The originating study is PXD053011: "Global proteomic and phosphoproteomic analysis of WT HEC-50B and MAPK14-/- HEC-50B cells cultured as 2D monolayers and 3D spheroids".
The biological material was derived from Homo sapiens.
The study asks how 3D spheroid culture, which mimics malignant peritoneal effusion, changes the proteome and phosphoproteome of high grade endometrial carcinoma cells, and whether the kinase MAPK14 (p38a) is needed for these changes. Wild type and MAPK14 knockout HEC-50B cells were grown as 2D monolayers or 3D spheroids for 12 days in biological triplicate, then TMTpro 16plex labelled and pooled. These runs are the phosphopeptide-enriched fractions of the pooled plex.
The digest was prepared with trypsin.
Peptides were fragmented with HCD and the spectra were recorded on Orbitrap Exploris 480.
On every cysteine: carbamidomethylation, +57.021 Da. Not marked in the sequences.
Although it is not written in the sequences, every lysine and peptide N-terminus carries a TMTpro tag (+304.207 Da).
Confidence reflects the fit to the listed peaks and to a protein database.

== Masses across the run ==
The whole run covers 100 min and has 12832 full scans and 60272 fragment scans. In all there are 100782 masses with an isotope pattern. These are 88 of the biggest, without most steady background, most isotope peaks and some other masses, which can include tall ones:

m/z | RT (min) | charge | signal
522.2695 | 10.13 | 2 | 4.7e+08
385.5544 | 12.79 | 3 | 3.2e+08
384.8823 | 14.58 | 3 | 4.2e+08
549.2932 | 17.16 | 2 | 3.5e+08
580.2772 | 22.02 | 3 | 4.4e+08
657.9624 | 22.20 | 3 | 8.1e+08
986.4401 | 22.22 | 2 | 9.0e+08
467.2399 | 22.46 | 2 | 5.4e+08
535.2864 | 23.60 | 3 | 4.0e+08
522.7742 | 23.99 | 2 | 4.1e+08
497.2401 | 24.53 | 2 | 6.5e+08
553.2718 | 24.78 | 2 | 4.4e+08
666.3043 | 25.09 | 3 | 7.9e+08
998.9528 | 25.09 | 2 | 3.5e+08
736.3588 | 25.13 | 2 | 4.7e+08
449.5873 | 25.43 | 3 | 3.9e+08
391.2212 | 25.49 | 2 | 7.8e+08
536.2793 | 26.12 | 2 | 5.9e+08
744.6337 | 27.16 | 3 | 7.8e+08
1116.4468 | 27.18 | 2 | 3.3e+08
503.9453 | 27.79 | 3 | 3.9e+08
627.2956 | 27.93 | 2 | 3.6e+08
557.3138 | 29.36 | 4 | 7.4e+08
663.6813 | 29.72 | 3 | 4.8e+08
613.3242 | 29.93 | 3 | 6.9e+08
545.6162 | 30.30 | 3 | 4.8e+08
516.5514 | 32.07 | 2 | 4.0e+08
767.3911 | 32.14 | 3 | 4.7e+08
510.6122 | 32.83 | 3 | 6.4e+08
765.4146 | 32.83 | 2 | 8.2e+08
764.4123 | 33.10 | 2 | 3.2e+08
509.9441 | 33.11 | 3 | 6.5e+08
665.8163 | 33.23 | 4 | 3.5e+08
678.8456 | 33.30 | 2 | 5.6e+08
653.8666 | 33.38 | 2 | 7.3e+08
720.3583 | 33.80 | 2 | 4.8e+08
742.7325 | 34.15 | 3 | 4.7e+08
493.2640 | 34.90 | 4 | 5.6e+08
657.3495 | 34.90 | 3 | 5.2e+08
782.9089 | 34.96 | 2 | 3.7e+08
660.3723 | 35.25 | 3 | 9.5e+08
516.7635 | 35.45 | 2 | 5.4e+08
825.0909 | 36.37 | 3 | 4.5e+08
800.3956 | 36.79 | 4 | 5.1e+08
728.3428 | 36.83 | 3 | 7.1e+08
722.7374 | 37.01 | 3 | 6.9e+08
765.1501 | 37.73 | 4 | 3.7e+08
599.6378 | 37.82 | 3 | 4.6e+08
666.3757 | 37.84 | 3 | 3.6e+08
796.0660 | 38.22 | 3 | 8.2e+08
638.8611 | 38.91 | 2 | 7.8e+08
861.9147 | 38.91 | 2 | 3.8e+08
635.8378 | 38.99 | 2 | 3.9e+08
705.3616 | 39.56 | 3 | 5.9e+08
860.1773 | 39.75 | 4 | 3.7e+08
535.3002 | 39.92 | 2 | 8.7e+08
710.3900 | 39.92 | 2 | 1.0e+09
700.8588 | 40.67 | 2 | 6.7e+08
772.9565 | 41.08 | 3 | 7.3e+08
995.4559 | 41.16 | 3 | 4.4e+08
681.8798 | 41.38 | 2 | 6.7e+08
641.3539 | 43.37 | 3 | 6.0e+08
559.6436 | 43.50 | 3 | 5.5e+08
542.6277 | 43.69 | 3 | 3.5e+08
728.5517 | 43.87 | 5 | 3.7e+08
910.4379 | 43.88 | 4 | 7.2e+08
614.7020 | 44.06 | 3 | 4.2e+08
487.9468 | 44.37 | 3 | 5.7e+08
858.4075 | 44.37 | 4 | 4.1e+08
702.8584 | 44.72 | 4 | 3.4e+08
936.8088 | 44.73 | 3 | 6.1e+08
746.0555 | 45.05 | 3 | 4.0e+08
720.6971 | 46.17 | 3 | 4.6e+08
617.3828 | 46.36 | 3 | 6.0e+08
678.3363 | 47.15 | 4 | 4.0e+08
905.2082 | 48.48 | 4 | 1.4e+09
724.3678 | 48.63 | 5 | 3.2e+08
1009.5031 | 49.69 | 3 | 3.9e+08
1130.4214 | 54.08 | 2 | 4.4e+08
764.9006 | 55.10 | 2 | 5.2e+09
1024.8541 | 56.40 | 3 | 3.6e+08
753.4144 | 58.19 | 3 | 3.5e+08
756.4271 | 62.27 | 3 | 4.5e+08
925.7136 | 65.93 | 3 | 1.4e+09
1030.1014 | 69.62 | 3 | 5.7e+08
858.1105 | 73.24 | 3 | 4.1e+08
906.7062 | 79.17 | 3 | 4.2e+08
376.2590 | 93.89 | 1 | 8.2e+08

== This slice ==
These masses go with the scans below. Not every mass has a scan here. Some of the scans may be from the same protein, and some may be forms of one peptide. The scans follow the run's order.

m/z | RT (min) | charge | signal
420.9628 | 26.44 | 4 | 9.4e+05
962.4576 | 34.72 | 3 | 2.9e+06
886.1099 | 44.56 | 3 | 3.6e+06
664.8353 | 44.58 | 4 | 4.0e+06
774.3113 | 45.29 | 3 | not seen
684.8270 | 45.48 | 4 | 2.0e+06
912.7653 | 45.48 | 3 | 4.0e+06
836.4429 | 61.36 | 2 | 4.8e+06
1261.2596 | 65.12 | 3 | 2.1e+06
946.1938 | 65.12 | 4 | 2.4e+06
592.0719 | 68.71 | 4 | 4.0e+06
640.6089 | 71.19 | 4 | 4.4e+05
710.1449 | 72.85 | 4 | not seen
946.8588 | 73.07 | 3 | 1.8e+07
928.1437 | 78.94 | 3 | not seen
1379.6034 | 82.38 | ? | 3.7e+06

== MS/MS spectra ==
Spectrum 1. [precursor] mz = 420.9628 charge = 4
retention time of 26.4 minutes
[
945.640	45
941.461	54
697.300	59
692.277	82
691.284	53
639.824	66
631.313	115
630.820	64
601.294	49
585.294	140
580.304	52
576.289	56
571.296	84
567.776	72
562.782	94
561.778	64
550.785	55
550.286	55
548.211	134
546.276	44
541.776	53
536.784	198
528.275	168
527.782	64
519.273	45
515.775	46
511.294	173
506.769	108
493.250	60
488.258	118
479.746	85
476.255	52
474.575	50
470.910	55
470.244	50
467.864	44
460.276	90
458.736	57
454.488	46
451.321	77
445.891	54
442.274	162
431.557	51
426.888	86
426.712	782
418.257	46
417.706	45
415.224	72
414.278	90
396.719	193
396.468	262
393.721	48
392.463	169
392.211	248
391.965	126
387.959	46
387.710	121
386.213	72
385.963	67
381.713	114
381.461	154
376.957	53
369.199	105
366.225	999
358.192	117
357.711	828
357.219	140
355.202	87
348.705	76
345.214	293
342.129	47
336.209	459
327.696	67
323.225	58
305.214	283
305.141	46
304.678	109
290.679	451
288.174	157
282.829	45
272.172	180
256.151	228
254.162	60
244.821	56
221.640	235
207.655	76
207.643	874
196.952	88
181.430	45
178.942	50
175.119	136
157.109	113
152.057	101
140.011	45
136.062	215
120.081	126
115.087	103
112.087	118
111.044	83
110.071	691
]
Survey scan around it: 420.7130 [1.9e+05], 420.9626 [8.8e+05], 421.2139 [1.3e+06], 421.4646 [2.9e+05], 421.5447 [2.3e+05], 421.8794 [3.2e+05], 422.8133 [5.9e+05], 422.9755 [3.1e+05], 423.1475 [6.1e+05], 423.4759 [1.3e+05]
Likeliest peptide: HS[Phospho]PEDFRRPR
Match confidence: 0.99
Not ruled out: none
From: RNA-binding protein 12B (RBM12B, Q8IXT5)
Matched peaks:
y5(2+) 366.225
y5-NH3(2+) 357.711
b5-H3PO4(2+) 426.712
H immonium 110.071
whole tag 305.214
p-H3PO4(4+) 396.468
b1(2+) 221.640
b2-H3PO4(2+) 256.151
y8(2+) 536.784
p-H3PO4(4+)+i 396.719
y2 272.172
b2-H3PO4 511.294
y8-NH3(2+) 528.275
b1 442.274
y1 175.119
F immonium 120.081
R-NH3 immonium 112.087
y7(2+) 488.258
y8(3+) 358.192
y1-H2O 157.109
b3-H3PO4(2+) 304.678
b4-H3PO4(2+) 369.199
int(FRR) 460.276
a1 414.278
y7-NH3(2+) 479.746
y9-H3PO4(2+) 571.296
y6-NH3(2+) 415.224
y8-H2O(2+) 527.782
y2-H2O 254.162
int(PED) 342.129
b2(2+) 305.141
y6(3+) 282.829

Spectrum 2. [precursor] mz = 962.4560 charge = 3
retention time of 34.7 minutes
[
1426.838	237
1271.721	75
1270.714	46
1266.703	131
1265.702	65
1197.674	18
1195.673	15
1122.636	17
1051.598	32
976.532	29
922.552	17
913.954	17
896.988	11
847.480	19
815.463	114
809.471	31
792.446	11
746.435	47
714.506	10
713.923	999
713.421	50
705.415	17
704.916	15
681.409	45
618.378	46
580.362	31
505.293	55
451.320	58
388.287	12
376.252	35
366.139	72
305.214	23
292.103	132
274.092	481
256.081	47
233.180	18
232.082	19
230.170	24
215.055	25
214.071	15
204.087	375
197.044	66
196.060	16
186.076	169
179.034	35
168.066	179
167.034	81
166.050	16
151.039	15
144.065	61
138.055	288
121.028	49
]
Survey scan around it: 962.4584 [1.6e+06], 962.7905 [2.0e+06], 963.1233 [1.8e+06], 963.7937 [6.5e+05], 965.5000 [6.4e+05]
Likeliest peptide: no confident match

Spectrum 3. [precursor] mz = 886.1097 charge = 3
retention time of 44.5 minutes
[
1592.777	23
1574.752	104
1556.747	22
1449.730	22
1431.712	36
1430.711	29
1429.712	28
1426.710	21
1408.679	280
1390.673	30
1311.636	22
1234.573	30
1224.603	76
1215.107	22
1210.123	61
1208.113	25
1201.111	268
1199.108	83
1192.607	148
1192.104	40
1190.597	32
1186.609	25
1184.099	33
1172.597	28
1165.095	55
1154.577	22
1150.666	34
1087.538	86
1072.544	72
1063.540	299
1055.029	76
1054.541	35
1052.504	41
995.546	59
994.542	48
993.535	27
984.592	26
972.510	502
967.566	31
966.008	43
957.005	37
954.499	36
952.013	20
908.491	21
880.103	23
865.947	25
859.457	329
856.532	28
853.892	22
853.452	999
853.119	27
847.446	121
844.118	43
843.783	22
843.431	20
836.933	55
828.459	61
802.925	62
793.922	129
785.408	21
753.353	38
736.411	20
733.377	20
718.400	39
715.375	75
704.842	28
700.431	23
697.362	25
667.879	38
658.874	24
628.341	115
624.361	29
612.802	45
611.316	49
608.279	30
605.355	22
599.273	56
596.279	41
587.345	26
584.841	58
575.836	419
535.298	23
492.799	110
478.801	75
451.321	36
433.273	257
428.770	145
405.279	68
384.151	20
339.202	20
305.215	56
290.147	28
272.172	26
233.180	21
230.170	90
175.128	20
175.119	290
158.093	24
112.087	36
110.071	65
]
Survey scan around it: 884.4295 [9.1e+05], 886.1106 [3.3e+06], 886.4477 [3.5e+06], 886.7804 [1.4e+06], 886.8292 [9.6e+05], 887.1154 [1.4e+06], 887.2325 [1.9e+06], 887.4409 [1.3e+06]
Likeliest peptide: QPGLRQPS[Phospho]PSHDGSLSPLQDR
Match confidence: 0.99
Not ruled out: none
From: Protein phosphatase 1 regulatory subunit 14A (PPP1R14A, Q96A00)
Matched peaks:
p-H3PO4(3+) 853.452
y9 972.510
b8-H3PO4(2+) 575.836
y1 175.119
y13 1408.679
b1 433.273
b20-H3PO4(2+) 1192.607
b5(2+) 428.770
b12-H3PO4(2+) 793.922
y5 628.341
b6(2+) 492.799
y15-H3PO4 1574.752
y10 1087.538
y11 1224.603
y6 715.375
a1 405.279
H immonium 110.071
y7 828.459
whole tag 305.215
y5-NH3 611.316
y11(2+) 612.802
b16-H3PO4(2+) 966.008
b10-H3PO4(2+) 667.879
R-NH3 immonium 112.087
y9-H2O 954.499
b8-H3PO4 1150.666
b19(2+) 1184.099
b6-NH3 967.566
y13-H2O 1390.673
b9-H3PO4(2+) 624.361
y13(2+) 704.842
y2 290.147
b5 856.532
b3 587.345
b6 984.592
y6-H2O 697.362
b14-H3PO4(2+) 865.947
y1-NH3 158.093
b4 700.431
p-H2O(3+) 880.103
y12 1311.636
b11-H3PO4(2+) 736.411
int(PLQ) 339.202

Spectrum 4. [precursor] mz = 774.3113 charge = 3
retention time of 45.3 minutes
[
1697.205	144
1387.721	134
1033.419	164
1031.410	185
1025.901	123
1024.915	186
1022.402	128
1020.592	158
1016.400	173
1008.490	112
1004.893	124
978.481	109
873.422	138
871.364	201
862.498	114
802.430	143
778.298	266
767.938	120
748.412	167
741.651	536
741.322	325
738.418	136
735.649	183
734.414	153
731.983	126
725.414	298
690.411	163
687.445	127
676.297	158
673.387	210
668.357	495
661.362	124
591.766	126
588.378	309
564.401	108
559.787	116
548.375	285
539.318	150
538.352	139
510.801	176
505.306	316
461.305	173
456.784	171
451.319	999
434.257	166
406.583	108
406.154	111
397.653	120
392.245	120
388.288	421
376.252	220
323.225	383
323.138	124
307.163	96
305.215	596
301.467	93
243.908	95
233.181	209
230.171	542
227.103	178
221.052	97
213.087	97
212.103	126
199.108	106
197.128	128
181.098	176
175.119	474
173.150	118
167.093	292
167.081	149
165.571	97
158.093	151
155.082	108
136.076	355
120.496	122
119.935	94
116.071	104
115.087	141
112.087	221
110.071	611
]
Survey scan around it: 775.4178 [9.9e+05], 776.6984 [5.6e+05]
Likeliest peptide: unknown

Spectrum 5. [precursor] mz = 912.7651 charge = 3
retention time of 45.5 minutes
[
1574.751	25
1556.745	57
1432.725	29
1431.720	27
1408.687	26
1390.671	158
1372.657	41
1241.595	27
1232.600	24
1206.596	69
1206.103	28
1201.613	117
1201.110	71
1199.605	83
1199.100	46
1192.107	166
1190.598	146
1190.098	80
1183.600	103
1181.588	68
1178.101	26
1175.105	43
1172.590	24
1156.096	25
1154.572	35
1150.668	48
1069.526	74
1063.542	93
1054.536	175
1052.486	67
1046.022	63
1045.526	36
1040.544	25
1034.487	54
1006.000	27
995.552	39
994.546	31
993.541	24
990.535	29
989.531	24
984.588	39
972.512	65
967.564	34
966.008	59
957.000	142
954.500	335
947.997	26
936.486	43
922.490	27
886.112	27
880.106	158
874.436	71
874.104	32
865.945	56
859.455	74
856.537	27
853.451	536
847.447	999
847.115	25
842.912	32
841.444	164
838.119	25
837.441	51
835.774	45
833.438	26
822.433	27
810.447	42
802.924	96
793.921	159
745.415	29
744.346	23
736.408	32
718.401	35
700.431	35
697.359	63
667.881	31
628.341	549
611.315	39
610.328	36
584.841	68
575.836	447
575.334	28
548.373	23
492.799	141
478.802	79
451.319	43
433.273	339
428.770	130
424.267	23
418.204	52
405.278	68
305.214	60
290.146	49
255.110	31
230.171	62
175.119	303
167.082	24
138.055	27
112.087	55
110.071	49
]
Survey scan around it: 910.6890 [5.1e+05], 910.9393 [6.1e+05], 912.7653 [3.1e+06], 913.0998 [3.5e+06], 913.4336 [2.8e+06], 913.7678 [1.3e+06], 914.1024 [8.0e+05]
Relative to scan 3, this peptide measures about 79.97 Da heavier. Shared peaks include scan 3's b4, b5, b5(2+), b6, b6(2+), y1, y2 and y5. Shifted by that mass: that scan's y9 to 1052.486.
Likeliest peptide: QPGLRQPS[Phospho]PSHDGSLS[Phospho]PLQDR
Match confidence: 0.99
Not ruled out: none
From: Protein phosphatase 1 regulatory subunit 14A (PPP1R14A, Q96A00)
Matched peaks:
y5 628.341
b8-H3PO4(2+) 575.836
b1 433.273
y9-H3PO4 954.500
y1 175.119
b12-H3PO4(2+) 793.921
p-H3PO4(3+) 880.106
y13-H3PO4 1390.671
b6(2+) 492.799
b5(2+) 428.770
y10-H3PO4 1069.526
y11-H3PO4 1206.596
a1 405.278
y9 1052.486
y6-H3PO4 697.359
whole tag 305.214
b14-H3PO4(2+) 865.945
R-NH3 immonium 112.087
y3 418.204
H immonium 110.071
y2 290.146
b8-H3PO4 1150.668
y7-H3PO4 810.447
b6 984.588
y5-NH3 611.315
y5-H2O 610.328
b4 700.431
b6-NH3 967.564
b11-H3PO4(2+) 736.408
b12(2+) 842.912
b10-H3PO4(2+) 667.881
b10 1432.725
b5 856.537
b13-H3PO4(2+) 822.433
b15-H3PO4(2+) 922.490
b20-H3PO4(2+) 1232.600
int(PGLR) 424.267

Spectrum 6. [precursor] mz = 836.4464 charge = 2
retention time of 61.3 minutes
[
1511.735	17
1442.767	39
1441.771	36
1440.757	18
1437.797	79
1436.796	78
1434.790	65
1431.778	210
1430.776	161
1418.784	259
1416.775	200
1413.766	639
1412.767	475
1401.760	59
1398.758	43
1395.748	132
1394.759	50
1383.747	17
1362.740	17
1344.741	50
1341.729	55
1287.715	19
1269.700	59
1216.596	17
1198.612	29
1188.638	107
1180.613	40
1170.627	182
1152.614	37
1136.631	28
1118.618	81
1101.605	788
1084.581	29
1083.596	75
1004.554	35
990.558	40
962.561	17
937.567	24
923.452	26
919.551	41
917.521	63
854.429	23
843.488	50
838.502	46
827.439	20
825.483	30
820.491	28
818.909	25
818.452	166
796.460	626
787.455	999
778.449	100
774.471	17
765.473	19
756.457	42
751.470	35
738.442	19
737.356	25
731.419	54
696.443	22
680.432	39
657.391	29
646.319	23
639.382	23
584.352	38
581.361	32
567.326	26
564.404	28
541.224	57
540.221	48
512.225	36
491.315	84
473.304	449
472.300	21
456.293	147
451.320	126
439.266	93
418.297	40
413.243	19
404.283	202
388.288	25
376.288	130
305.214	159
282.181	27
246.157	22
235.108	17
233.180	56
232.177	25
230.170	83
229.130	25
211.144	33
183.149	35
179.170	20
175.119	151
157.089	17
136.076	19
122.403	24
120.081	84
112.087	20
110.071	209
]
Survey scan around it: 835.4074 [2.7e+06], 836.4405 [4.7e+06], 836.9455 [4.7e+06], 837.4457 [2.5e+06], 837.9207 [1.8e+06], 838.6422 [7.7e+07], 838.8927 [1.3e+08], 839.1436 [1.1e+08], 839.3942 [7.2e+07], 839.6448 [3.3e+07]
Likeliest peptide: VS[Phospho]PSVSFQPLAR
Match confidence: 0.99
Not ruled out: none
From: Mitochondrial antiviral-signaling protein (MAVS, Q7Z434)
Matched peaks:
p-H3PO4(2+) 787.455
y10 1101.605
b2-H3PO4 473.304
b1 404.283
y11-H3PO4 1170.627
y7 818.452
whole tag 305.214
y1 175.119
y4 456.293
a1 376.288
y4-NH3 439.266
F immonium 120.081
b8-H3PO4 1118.618
y10-H2O 1083.596
y8 917.521
y6 731.419
b6-H3PO4 843.488
b5-H3PO4 756.457
b7-H3PO4 990.558
y5 584.352
int(PL-CO) 183.149
y9 1004.554
int(PL) 211.144
y10-NH3 1084.581
b4-H3PO4 657.391
int(PLA) 282.181
b6-H2O 923.452
y5-NH3 567.326
b4-H2O 737.356
y2-NH3 229.130
b5 854.429
int(PSVSFQ) 646.319
y2 246.157
p-H2O(2+) 827.439
R-NH3 immonium 112.087
int(SF) 235.108
b8 1216.596

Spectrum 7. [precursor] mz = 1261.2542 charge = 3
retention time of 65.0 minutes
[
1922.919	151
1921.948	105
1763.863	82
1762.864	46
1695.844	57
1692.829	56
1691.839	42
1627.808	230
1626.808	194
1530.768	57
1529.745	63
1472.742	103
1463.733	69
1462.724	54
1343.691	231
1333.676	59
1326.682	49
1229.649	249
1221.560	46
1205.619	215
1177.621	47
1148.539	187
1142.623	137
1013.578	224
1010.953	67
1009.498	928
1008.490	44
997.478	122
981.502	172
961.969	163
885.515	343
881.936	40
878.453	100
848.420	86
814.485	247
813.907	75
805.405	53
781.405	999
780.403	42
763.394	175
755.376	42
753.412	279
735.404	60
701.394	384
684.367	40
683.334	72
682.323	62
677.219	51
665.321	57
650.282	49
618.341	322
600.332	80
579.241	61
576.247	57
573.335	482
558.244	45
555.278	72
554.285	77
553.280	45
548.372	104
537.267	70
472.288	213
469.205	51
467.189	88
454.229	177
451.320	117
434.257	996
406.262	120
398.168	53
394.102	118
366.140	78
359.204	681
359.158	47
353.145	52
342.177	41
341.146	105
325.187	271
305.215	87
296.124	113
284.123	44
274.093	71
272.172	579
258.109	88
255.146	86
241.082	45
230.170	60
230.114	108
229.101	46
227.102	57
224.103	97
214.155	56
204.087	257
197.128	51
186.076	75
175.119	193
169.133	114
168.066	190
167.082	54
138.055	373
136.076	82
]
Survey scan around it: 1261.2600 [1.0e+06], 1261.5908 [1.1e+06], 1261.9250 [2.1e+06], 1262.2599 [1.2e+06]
Likeliest peptide: EPSYPMPVQETQAPES[Phospho]PGENSEQALQTLSPR
Match confidence: 0.99
Not ruled out: none
From: Mitochondrial antiviral-signaling protein (MAVS, Q7Z434)
Matched peaks:
b4 781.405
b1 434.257
b6 1009.498
y3 359.204
y2 272.172
y5 573.335
y6 701.394
y8 885.515
b3 618.341
a4 753.412
int(PVQ) 325.187
y11 1229.649
y7 814.485
y12 1343.691
y15+i 1627.808
y9 1013.578
b8 1205.619
y4 472.288
y15 1626.808
y1 175.119
int(PVQE) 454.229
b4-H2O 763.394
a6 981.502
y10 1142.623
a1 406.262
int(PES[Phospho]) 394.102
int(PV-CO) 169.133
int(TQ) 230.114
int(QET-H2O) 341.146
y13 1472.742
b5 878.453
int(QE) 258.109
whole tag 305.215
y2-NH3 255.146
y16-H3PO4(2+) 848.420
b13+i 1763.863
Y immonium 136.076
b3-H2O 600.332
y15(2+) 813.907
int(PVQETQ) 683.334
int(PVQET) 555.278
b10+i 1463.733
y14 1529.745
int(PMPVQE) 682.323
b9 1333.676
int(PE) 227.102
y16-H3PO4 1695.844
int(PSYPM) 576.247
b12+i 1692.829
b10 1462.724
int(PGEN) 398.168
int(PV) 197.128
int(PES[Phospho]PGE) 677.219
a8 1177.621
int(QET) 359.158
int(PM) 229.101
b13 1762.864
int(PMPVQ) 553.280
int(PGE) 284.123
b12 1691.839
y3-NH3 342.177
y6-NH3 684.367

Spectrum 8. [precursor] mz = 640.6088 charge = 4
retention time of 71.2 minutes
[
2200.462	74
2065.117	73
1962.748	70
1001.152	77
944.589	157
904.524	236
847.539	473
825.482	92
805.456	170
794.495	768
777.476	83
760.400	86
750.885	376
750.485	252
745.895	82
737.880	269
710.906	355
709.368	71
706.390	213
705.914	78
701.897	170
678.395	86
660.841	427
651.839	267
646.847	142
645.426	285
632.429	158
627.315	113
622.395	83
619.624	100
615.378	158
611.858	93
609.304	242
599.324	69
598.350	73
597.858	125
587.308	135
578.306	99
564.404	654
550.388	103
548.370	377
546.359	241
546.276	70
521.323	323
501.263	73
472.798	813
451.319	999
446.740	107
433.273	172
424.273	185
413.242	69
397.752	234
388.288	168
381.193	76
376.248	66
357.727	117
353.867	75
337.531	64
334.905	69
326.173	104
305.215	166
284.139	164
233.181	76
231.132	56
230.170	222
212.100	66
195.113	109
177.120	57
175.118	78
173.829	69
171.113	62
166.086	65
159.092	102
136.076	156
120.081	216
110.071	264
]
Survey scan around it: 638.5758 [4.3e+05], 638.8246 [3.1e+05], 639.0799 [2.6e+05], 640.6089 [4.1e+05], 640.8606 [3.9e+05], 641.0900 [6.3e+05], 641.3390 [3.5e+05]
Likeliest peptide: LHRT[Phospho]PPSFPTPPPWLK
Match confidence: 0.99
Not ruled out: none
From: Autism susceptibility gene 2 protein (AUTS2, Q8WXX7)
Matched peaks:
y1 451.319
y5(2+) 472.798
b4-H3PO4 794.495
y2 564.404
y4 847.539
b8(2+) 660.841
b10-H2O(2+) 750.885
b10-H3PO4(2+) 710.906
y6(2+) 521.323
b8-H2O(2+) 651.839
H immonium 110.071
y3 750.485
b4-H3PO4(2+) 397.752
F immonium 120.081
y4(2+) 424.273
whole tag 305.215
int(PW) 284.139
y5 944.589
b7(2+) 587.308
int(PPSFPT) 627.315
int(PP) 195.113
b4(2+) 446.740
W immonium 159.092
b7-H2O(2+) 578.306
b8-H3PO4(2+) 611.858
int(PPW) 381.193
b9(2+) 709.368

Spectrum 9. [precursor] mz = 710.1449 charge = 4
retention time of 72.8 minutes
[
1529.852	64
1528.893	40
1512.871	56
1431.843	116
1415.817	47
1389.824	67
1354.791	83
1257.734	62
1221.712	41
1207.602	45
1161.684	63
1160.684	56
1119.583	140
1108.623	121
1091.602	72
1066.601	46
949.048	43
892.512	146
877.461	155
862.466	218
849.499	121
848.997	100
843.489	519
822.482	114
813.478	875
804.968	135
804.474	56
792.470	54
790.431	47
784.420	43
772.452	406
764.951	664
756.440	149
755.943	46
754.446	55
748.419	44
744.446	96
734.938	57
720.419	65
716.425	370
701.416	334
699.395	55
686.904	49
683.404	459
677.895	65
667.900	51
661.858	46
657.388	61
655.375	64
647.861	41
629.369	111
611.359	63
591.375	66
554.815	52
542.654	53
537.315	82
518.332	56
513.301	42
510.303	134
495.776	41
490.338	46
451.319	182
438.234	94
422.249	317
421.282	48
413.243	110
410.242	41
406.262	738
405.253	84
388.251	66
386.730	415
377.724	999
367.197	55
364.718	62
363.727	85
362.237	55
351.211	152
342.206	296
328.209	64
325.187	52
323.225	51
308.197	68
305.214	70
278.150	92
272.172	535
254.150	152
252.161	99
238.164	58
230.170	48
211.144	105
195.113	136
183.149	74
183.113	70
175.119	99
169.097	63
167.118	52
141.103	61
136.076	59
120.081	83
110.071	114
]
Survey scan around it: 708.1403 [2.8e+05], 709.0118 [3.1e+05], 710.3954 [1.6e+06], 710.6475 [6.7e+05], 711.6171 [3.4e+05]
Likeliest peptide: TPPTAALSAPPPLISTLGGRPVS[Phospho]PR
Match confidence: 0.85
Not ruled out: TPPTAALSAPPPLIS[Phospho]TLGGRPVSPR (prob. 0.10); TPPTAALSAPPPLIST[Phospho]LGGRPVSPR (prob. 0.05)
These differ only in where the modification sits.
From: Autism susceptibility gene 2 protein (AUTS2, Q8WXX7)
Matched peaks, taking the likeliest candidate:
y16-H3PO4(2+) 813.478
b1 406.262
y15-H3PO4(2+) 764.951
y2 272.172
b6 843.489
b4-H2O 683.404
b5 772.452
y14-H3PO4(2+) 716.425
b4 701.416
y16(2+) 862.466
y18-H3PO4(2+) 892.512
int(PP) 195.113
y11-H3PO4 1108.623
y17-H3PO4(2+)+i 849.499
y14-H3PO4 1431.843
int(PL) 211.144
y17-H3PO4(2+) 848.997
y1 175.119
int(PPTAA) 438.234
int(PPPL) 405.253
y5-H3PO4 537.315
int(PL-CO) 183.149
whole tag 305.214
int(PPL) 308.197
int(AP) 169.097
y12-H3PO4(2+) 611.359
int(AP-CO) 141.103
int(PPPLI) 518.332
int(PPTA) 367.197
b5-H2O 754.446
int(PP-CO) 167.118
y11-H3PO4(2+) 554.815
y13-H3PO4(2+) 667.900
int(PPLI) 421.282
y19-H3PO4(2+) 949.048
y12-H3PO4 1221.712
y15-H3PO4 1528.893

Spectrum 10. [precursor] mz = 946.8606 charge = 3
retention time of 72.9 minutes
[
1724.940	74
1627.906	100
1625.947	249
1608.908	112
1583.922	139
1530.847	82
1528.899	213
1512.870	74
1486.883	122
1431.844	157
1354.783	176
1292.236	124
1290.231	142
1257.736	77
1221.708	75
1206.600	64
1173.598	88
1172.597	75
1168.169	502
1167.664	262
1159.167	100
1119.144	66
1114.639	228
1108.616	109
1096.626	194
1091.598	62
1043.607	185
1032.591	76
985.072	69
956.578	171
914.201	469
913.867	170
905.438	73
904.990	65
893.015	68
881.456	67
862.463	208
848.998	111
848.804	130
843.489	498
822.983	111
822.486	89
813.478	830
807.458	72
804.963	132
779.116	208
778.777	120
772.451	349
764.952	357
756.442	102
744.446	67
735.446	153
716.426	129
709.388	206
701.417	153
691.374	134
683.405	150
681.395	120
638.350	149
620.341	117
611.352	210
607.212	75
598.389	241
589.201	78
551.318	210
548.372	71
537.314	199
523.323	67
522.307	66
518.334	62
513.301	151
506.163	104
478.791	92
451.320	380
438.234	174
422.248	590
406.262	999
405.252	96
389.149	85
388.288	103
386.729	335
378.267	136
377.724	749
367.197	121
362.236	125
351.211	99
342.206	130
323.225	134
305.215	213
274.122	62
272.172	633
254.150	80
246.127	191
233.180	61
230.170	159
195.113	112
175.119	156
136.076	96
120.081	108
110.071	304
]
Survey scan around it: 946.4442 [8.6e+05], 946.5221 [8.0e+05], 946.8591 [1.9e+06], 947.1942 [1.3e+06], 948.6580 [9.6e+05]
Likeliest peptide: TPPTAALSAPPPLISTLGGRPVS[Phospho]PR at M+1
Match confidence: 0.99
Not ruled out: none
From: Autism susceptibility gene 2 protein (AUTS2, Q8WXX7)
Matched peaks:
b1 406.262
y16-H3PO4(2+) 813.478
y2 272.172
y24-H3PO4(2+)+i 1168.169
b6 843.489
p-H3PO4(3+)+i 914.201
y15-H3PO4(2+) 764.952
b5 772.451
y24-H3PO4(2+) 1167.664
y16-H3PO4 1625.947
b9 1114.639
whole tag 305.215
y15-H3PO4 1528.899
int(PPTAAL) 551.318
y12-H3PO4(2+) 611.352
y16(2+) 862.463
y5-H3PO4 537.314
b9-H2O 1096.626
b8 1043.607
int(PPTAA) 438.234
b7 956.578
p-H3PO4(3+) 913.867
y14-H3PO4 1431.844
y1 175.119
b4 701.417
b4-H2O 683.405
a1 378.267
y14-H3PO4(2+) 716.426
int(PPTA) 367.197
int(PP) 195.113
y17-H3PO4(2+) 848.998
y11-H3PO4 1108.616
int(PPPL) 405.252
y12-H3PO4 1221.708
y8 905.438
y8-H3PO4 807.458
y23-H3PO4(2+) 1119.144
y11 1206.600
int(PPPLI) 518.334

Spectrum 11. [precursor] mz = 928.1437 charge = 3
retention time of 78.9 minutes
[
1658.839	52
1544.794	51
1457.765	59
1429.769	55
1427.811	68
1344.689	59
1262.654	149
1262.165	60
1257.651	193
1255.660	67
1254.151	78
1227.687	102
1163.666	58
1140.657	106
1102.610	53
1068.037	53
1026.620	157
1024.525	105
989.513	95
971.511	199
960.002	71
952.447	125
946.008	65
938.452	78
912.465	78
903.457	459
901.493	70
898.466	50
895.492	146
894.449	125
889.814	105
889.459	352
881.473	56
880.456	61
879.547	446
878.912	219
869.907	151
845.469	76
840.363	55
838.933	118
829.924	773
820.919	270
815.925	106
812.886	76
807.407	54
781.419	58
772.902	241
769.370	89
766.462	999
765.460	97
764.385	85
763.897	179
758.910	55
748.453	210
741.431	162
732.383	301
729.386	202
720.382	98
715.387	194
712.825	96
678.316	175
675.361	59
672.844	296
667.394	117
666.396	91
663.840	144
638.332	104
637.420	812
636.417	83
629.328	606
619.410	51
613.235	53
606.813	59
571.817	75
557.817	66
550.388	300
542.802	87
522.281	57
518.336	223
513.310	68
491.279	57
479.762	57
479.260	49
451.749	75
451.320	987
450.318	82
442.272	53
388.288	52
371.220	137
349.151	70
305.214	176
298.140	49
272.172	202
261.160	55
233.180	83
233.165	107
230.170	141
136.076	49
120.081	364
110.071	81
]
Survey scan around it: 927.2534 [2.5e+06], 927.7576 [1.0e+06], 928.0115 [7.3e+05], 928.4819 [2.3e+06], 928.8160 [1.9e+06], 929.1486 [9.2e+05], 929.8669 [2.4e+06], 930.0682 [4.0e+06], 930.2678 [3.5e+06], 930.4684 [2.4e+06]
Likeliest peptide: GRPGS[Phospho]GTSGVDSLSNFIESVK
Match confidence: 0.85
Not ruled out: GRPGSGTS[Phospho]GVDSLSNFIESVK (prob. 0.10)
These differ only in where the modification sits.
From: RNA-binding protein 12B (RBM12B, Q8IXT5)
Matched peaks, taking the likeliest candidate:
y4 766.462
y1 451.320
y3 637.420
b15-H3PO4(2+) 829.924
b11-H3PO4(2+) 629.328
b16-H3PO4(2+) 903.457
y5 879.547
F immonium 120.081
y2 550.388
b12-H3PO4(2+) 672.844
b14-H3PO4(2+) 772.902
b2 518.336
b15(2+) 878.912
y4-H2O 748.453
b13-H3PO4(2+) 729.386
b11-H3PO4 1257.651
whole tag 305.214
b11(2+) 678.316
b5-H3PO4 741.431
y6 1026.620
b15-H2O(2+) 869.907
p-H3PO4(3+) 895.492
b5-H3PO4(2+) 371.220
b16(2+) 952.447
int(FI-CO) 233.165
y7 1140.657
b18-H3PO4(2+) 1024.525
y8 1227.687
b12-H2O(2+) 712.825
b13-H2O(2+) 769.370
b14-H2O(2+) 812.886
b10-H3PO4(2+) 571.817
b17-H3PO4(2+) 960.002
int(SNF) 349.151
y10 1427.811
b13-H3PO4 1457.765
b12-H3PO4 1344.689
b9-H3PO4(2+) 522.281
int(FI) 261.160
b19-H3PO4(2+) 1068.037
b15-H3PO4 1658.839
y3-H2O 619.410
b14-H3PO4 1544.794

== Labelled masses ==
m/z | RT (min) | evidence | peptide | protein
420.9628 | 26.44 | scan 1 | HS[Phospho]PEDFRRPR | RBM12B
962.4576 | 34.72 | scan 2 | unassigned | -
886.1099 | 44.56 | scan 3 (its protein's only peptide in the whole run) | QPGLRQPS[Phospho]PSHDGSLSPLQDR | PPP1R14A (rests on one peptide)
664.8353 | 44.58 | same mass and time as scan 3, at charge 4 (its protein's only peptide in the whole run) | QPGLRQPS[Phospho]PSHDGSLSPLQDR | PPP1R14A (rests on one peptide)
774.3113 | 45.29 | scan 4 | unassigned | -
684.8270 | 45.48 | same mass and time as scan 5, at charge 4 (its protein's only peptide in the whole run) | QPGLRQPS[Phospho]PSHDGSLS[Phospho]PLQDR | PPP1R14A (rests on one peptide)
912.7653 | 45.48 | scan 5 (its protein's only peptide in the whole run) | QPGLRQPS[Phospho]PSHDGSLS[Phospho]PLQDR | PPP1R14A (rests on one peptide)
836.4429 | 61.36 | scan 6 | VS[Phospho]PSVSFQPLAR | MAVS
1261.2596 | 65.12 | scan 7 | EPSYPMPVQETQAPES[Phospho]PGENSEQALQTLSPR | MAVS
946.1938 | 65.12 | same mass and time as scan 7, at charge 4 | EPSYPMPVQETQAPES[Phospho]PGENSEQALQTLSPR | MAVS
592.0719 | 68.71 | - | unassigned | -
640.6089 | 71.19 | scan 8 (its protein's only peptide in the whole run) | LHRT[Phospho]PPSFPTPPPWLK | AUTS2 (rests on one peptide)
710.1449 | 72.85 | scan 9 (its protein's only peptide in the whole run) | TPPTAALSAPPPLISTLGGRPVS[Phospho]PR (site uncertain) | AUTS2 (rests on one peptide)
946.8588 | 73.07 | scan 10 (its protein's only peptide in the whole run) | TPPTAALSAPPPLISTLGGRPVS[Phospho]PR at M+1 | AUTS2 (rests on one peptide)
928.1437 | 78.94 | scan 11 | GRPGS[Phospho]GTSGVDSLSNFIESVK (site uncertain) | RBM12B
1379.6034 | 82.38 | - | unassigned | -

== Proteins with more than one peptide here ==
- Scans 1 and 11: 2 peptides of RNA-binding protein 12B (RBM12B, Q8IXT5). These scans cover residues 94-114 and 574-583 of its 1001 residues.
- Scans 6 and 7: 2 peptides of Mitochondrial antiviral-signaling protein (MAVS, Q7Z434). These scans cover residues 137-167 and 221-232 of its 540 residues.
- Scans 8, 9 and 10: 2 peptides of Autism susceptibility gene 2 protein (AUTS2, Q8WXX7). These scans cover residues 796-811 and 1211-1235 of its 1259 residues.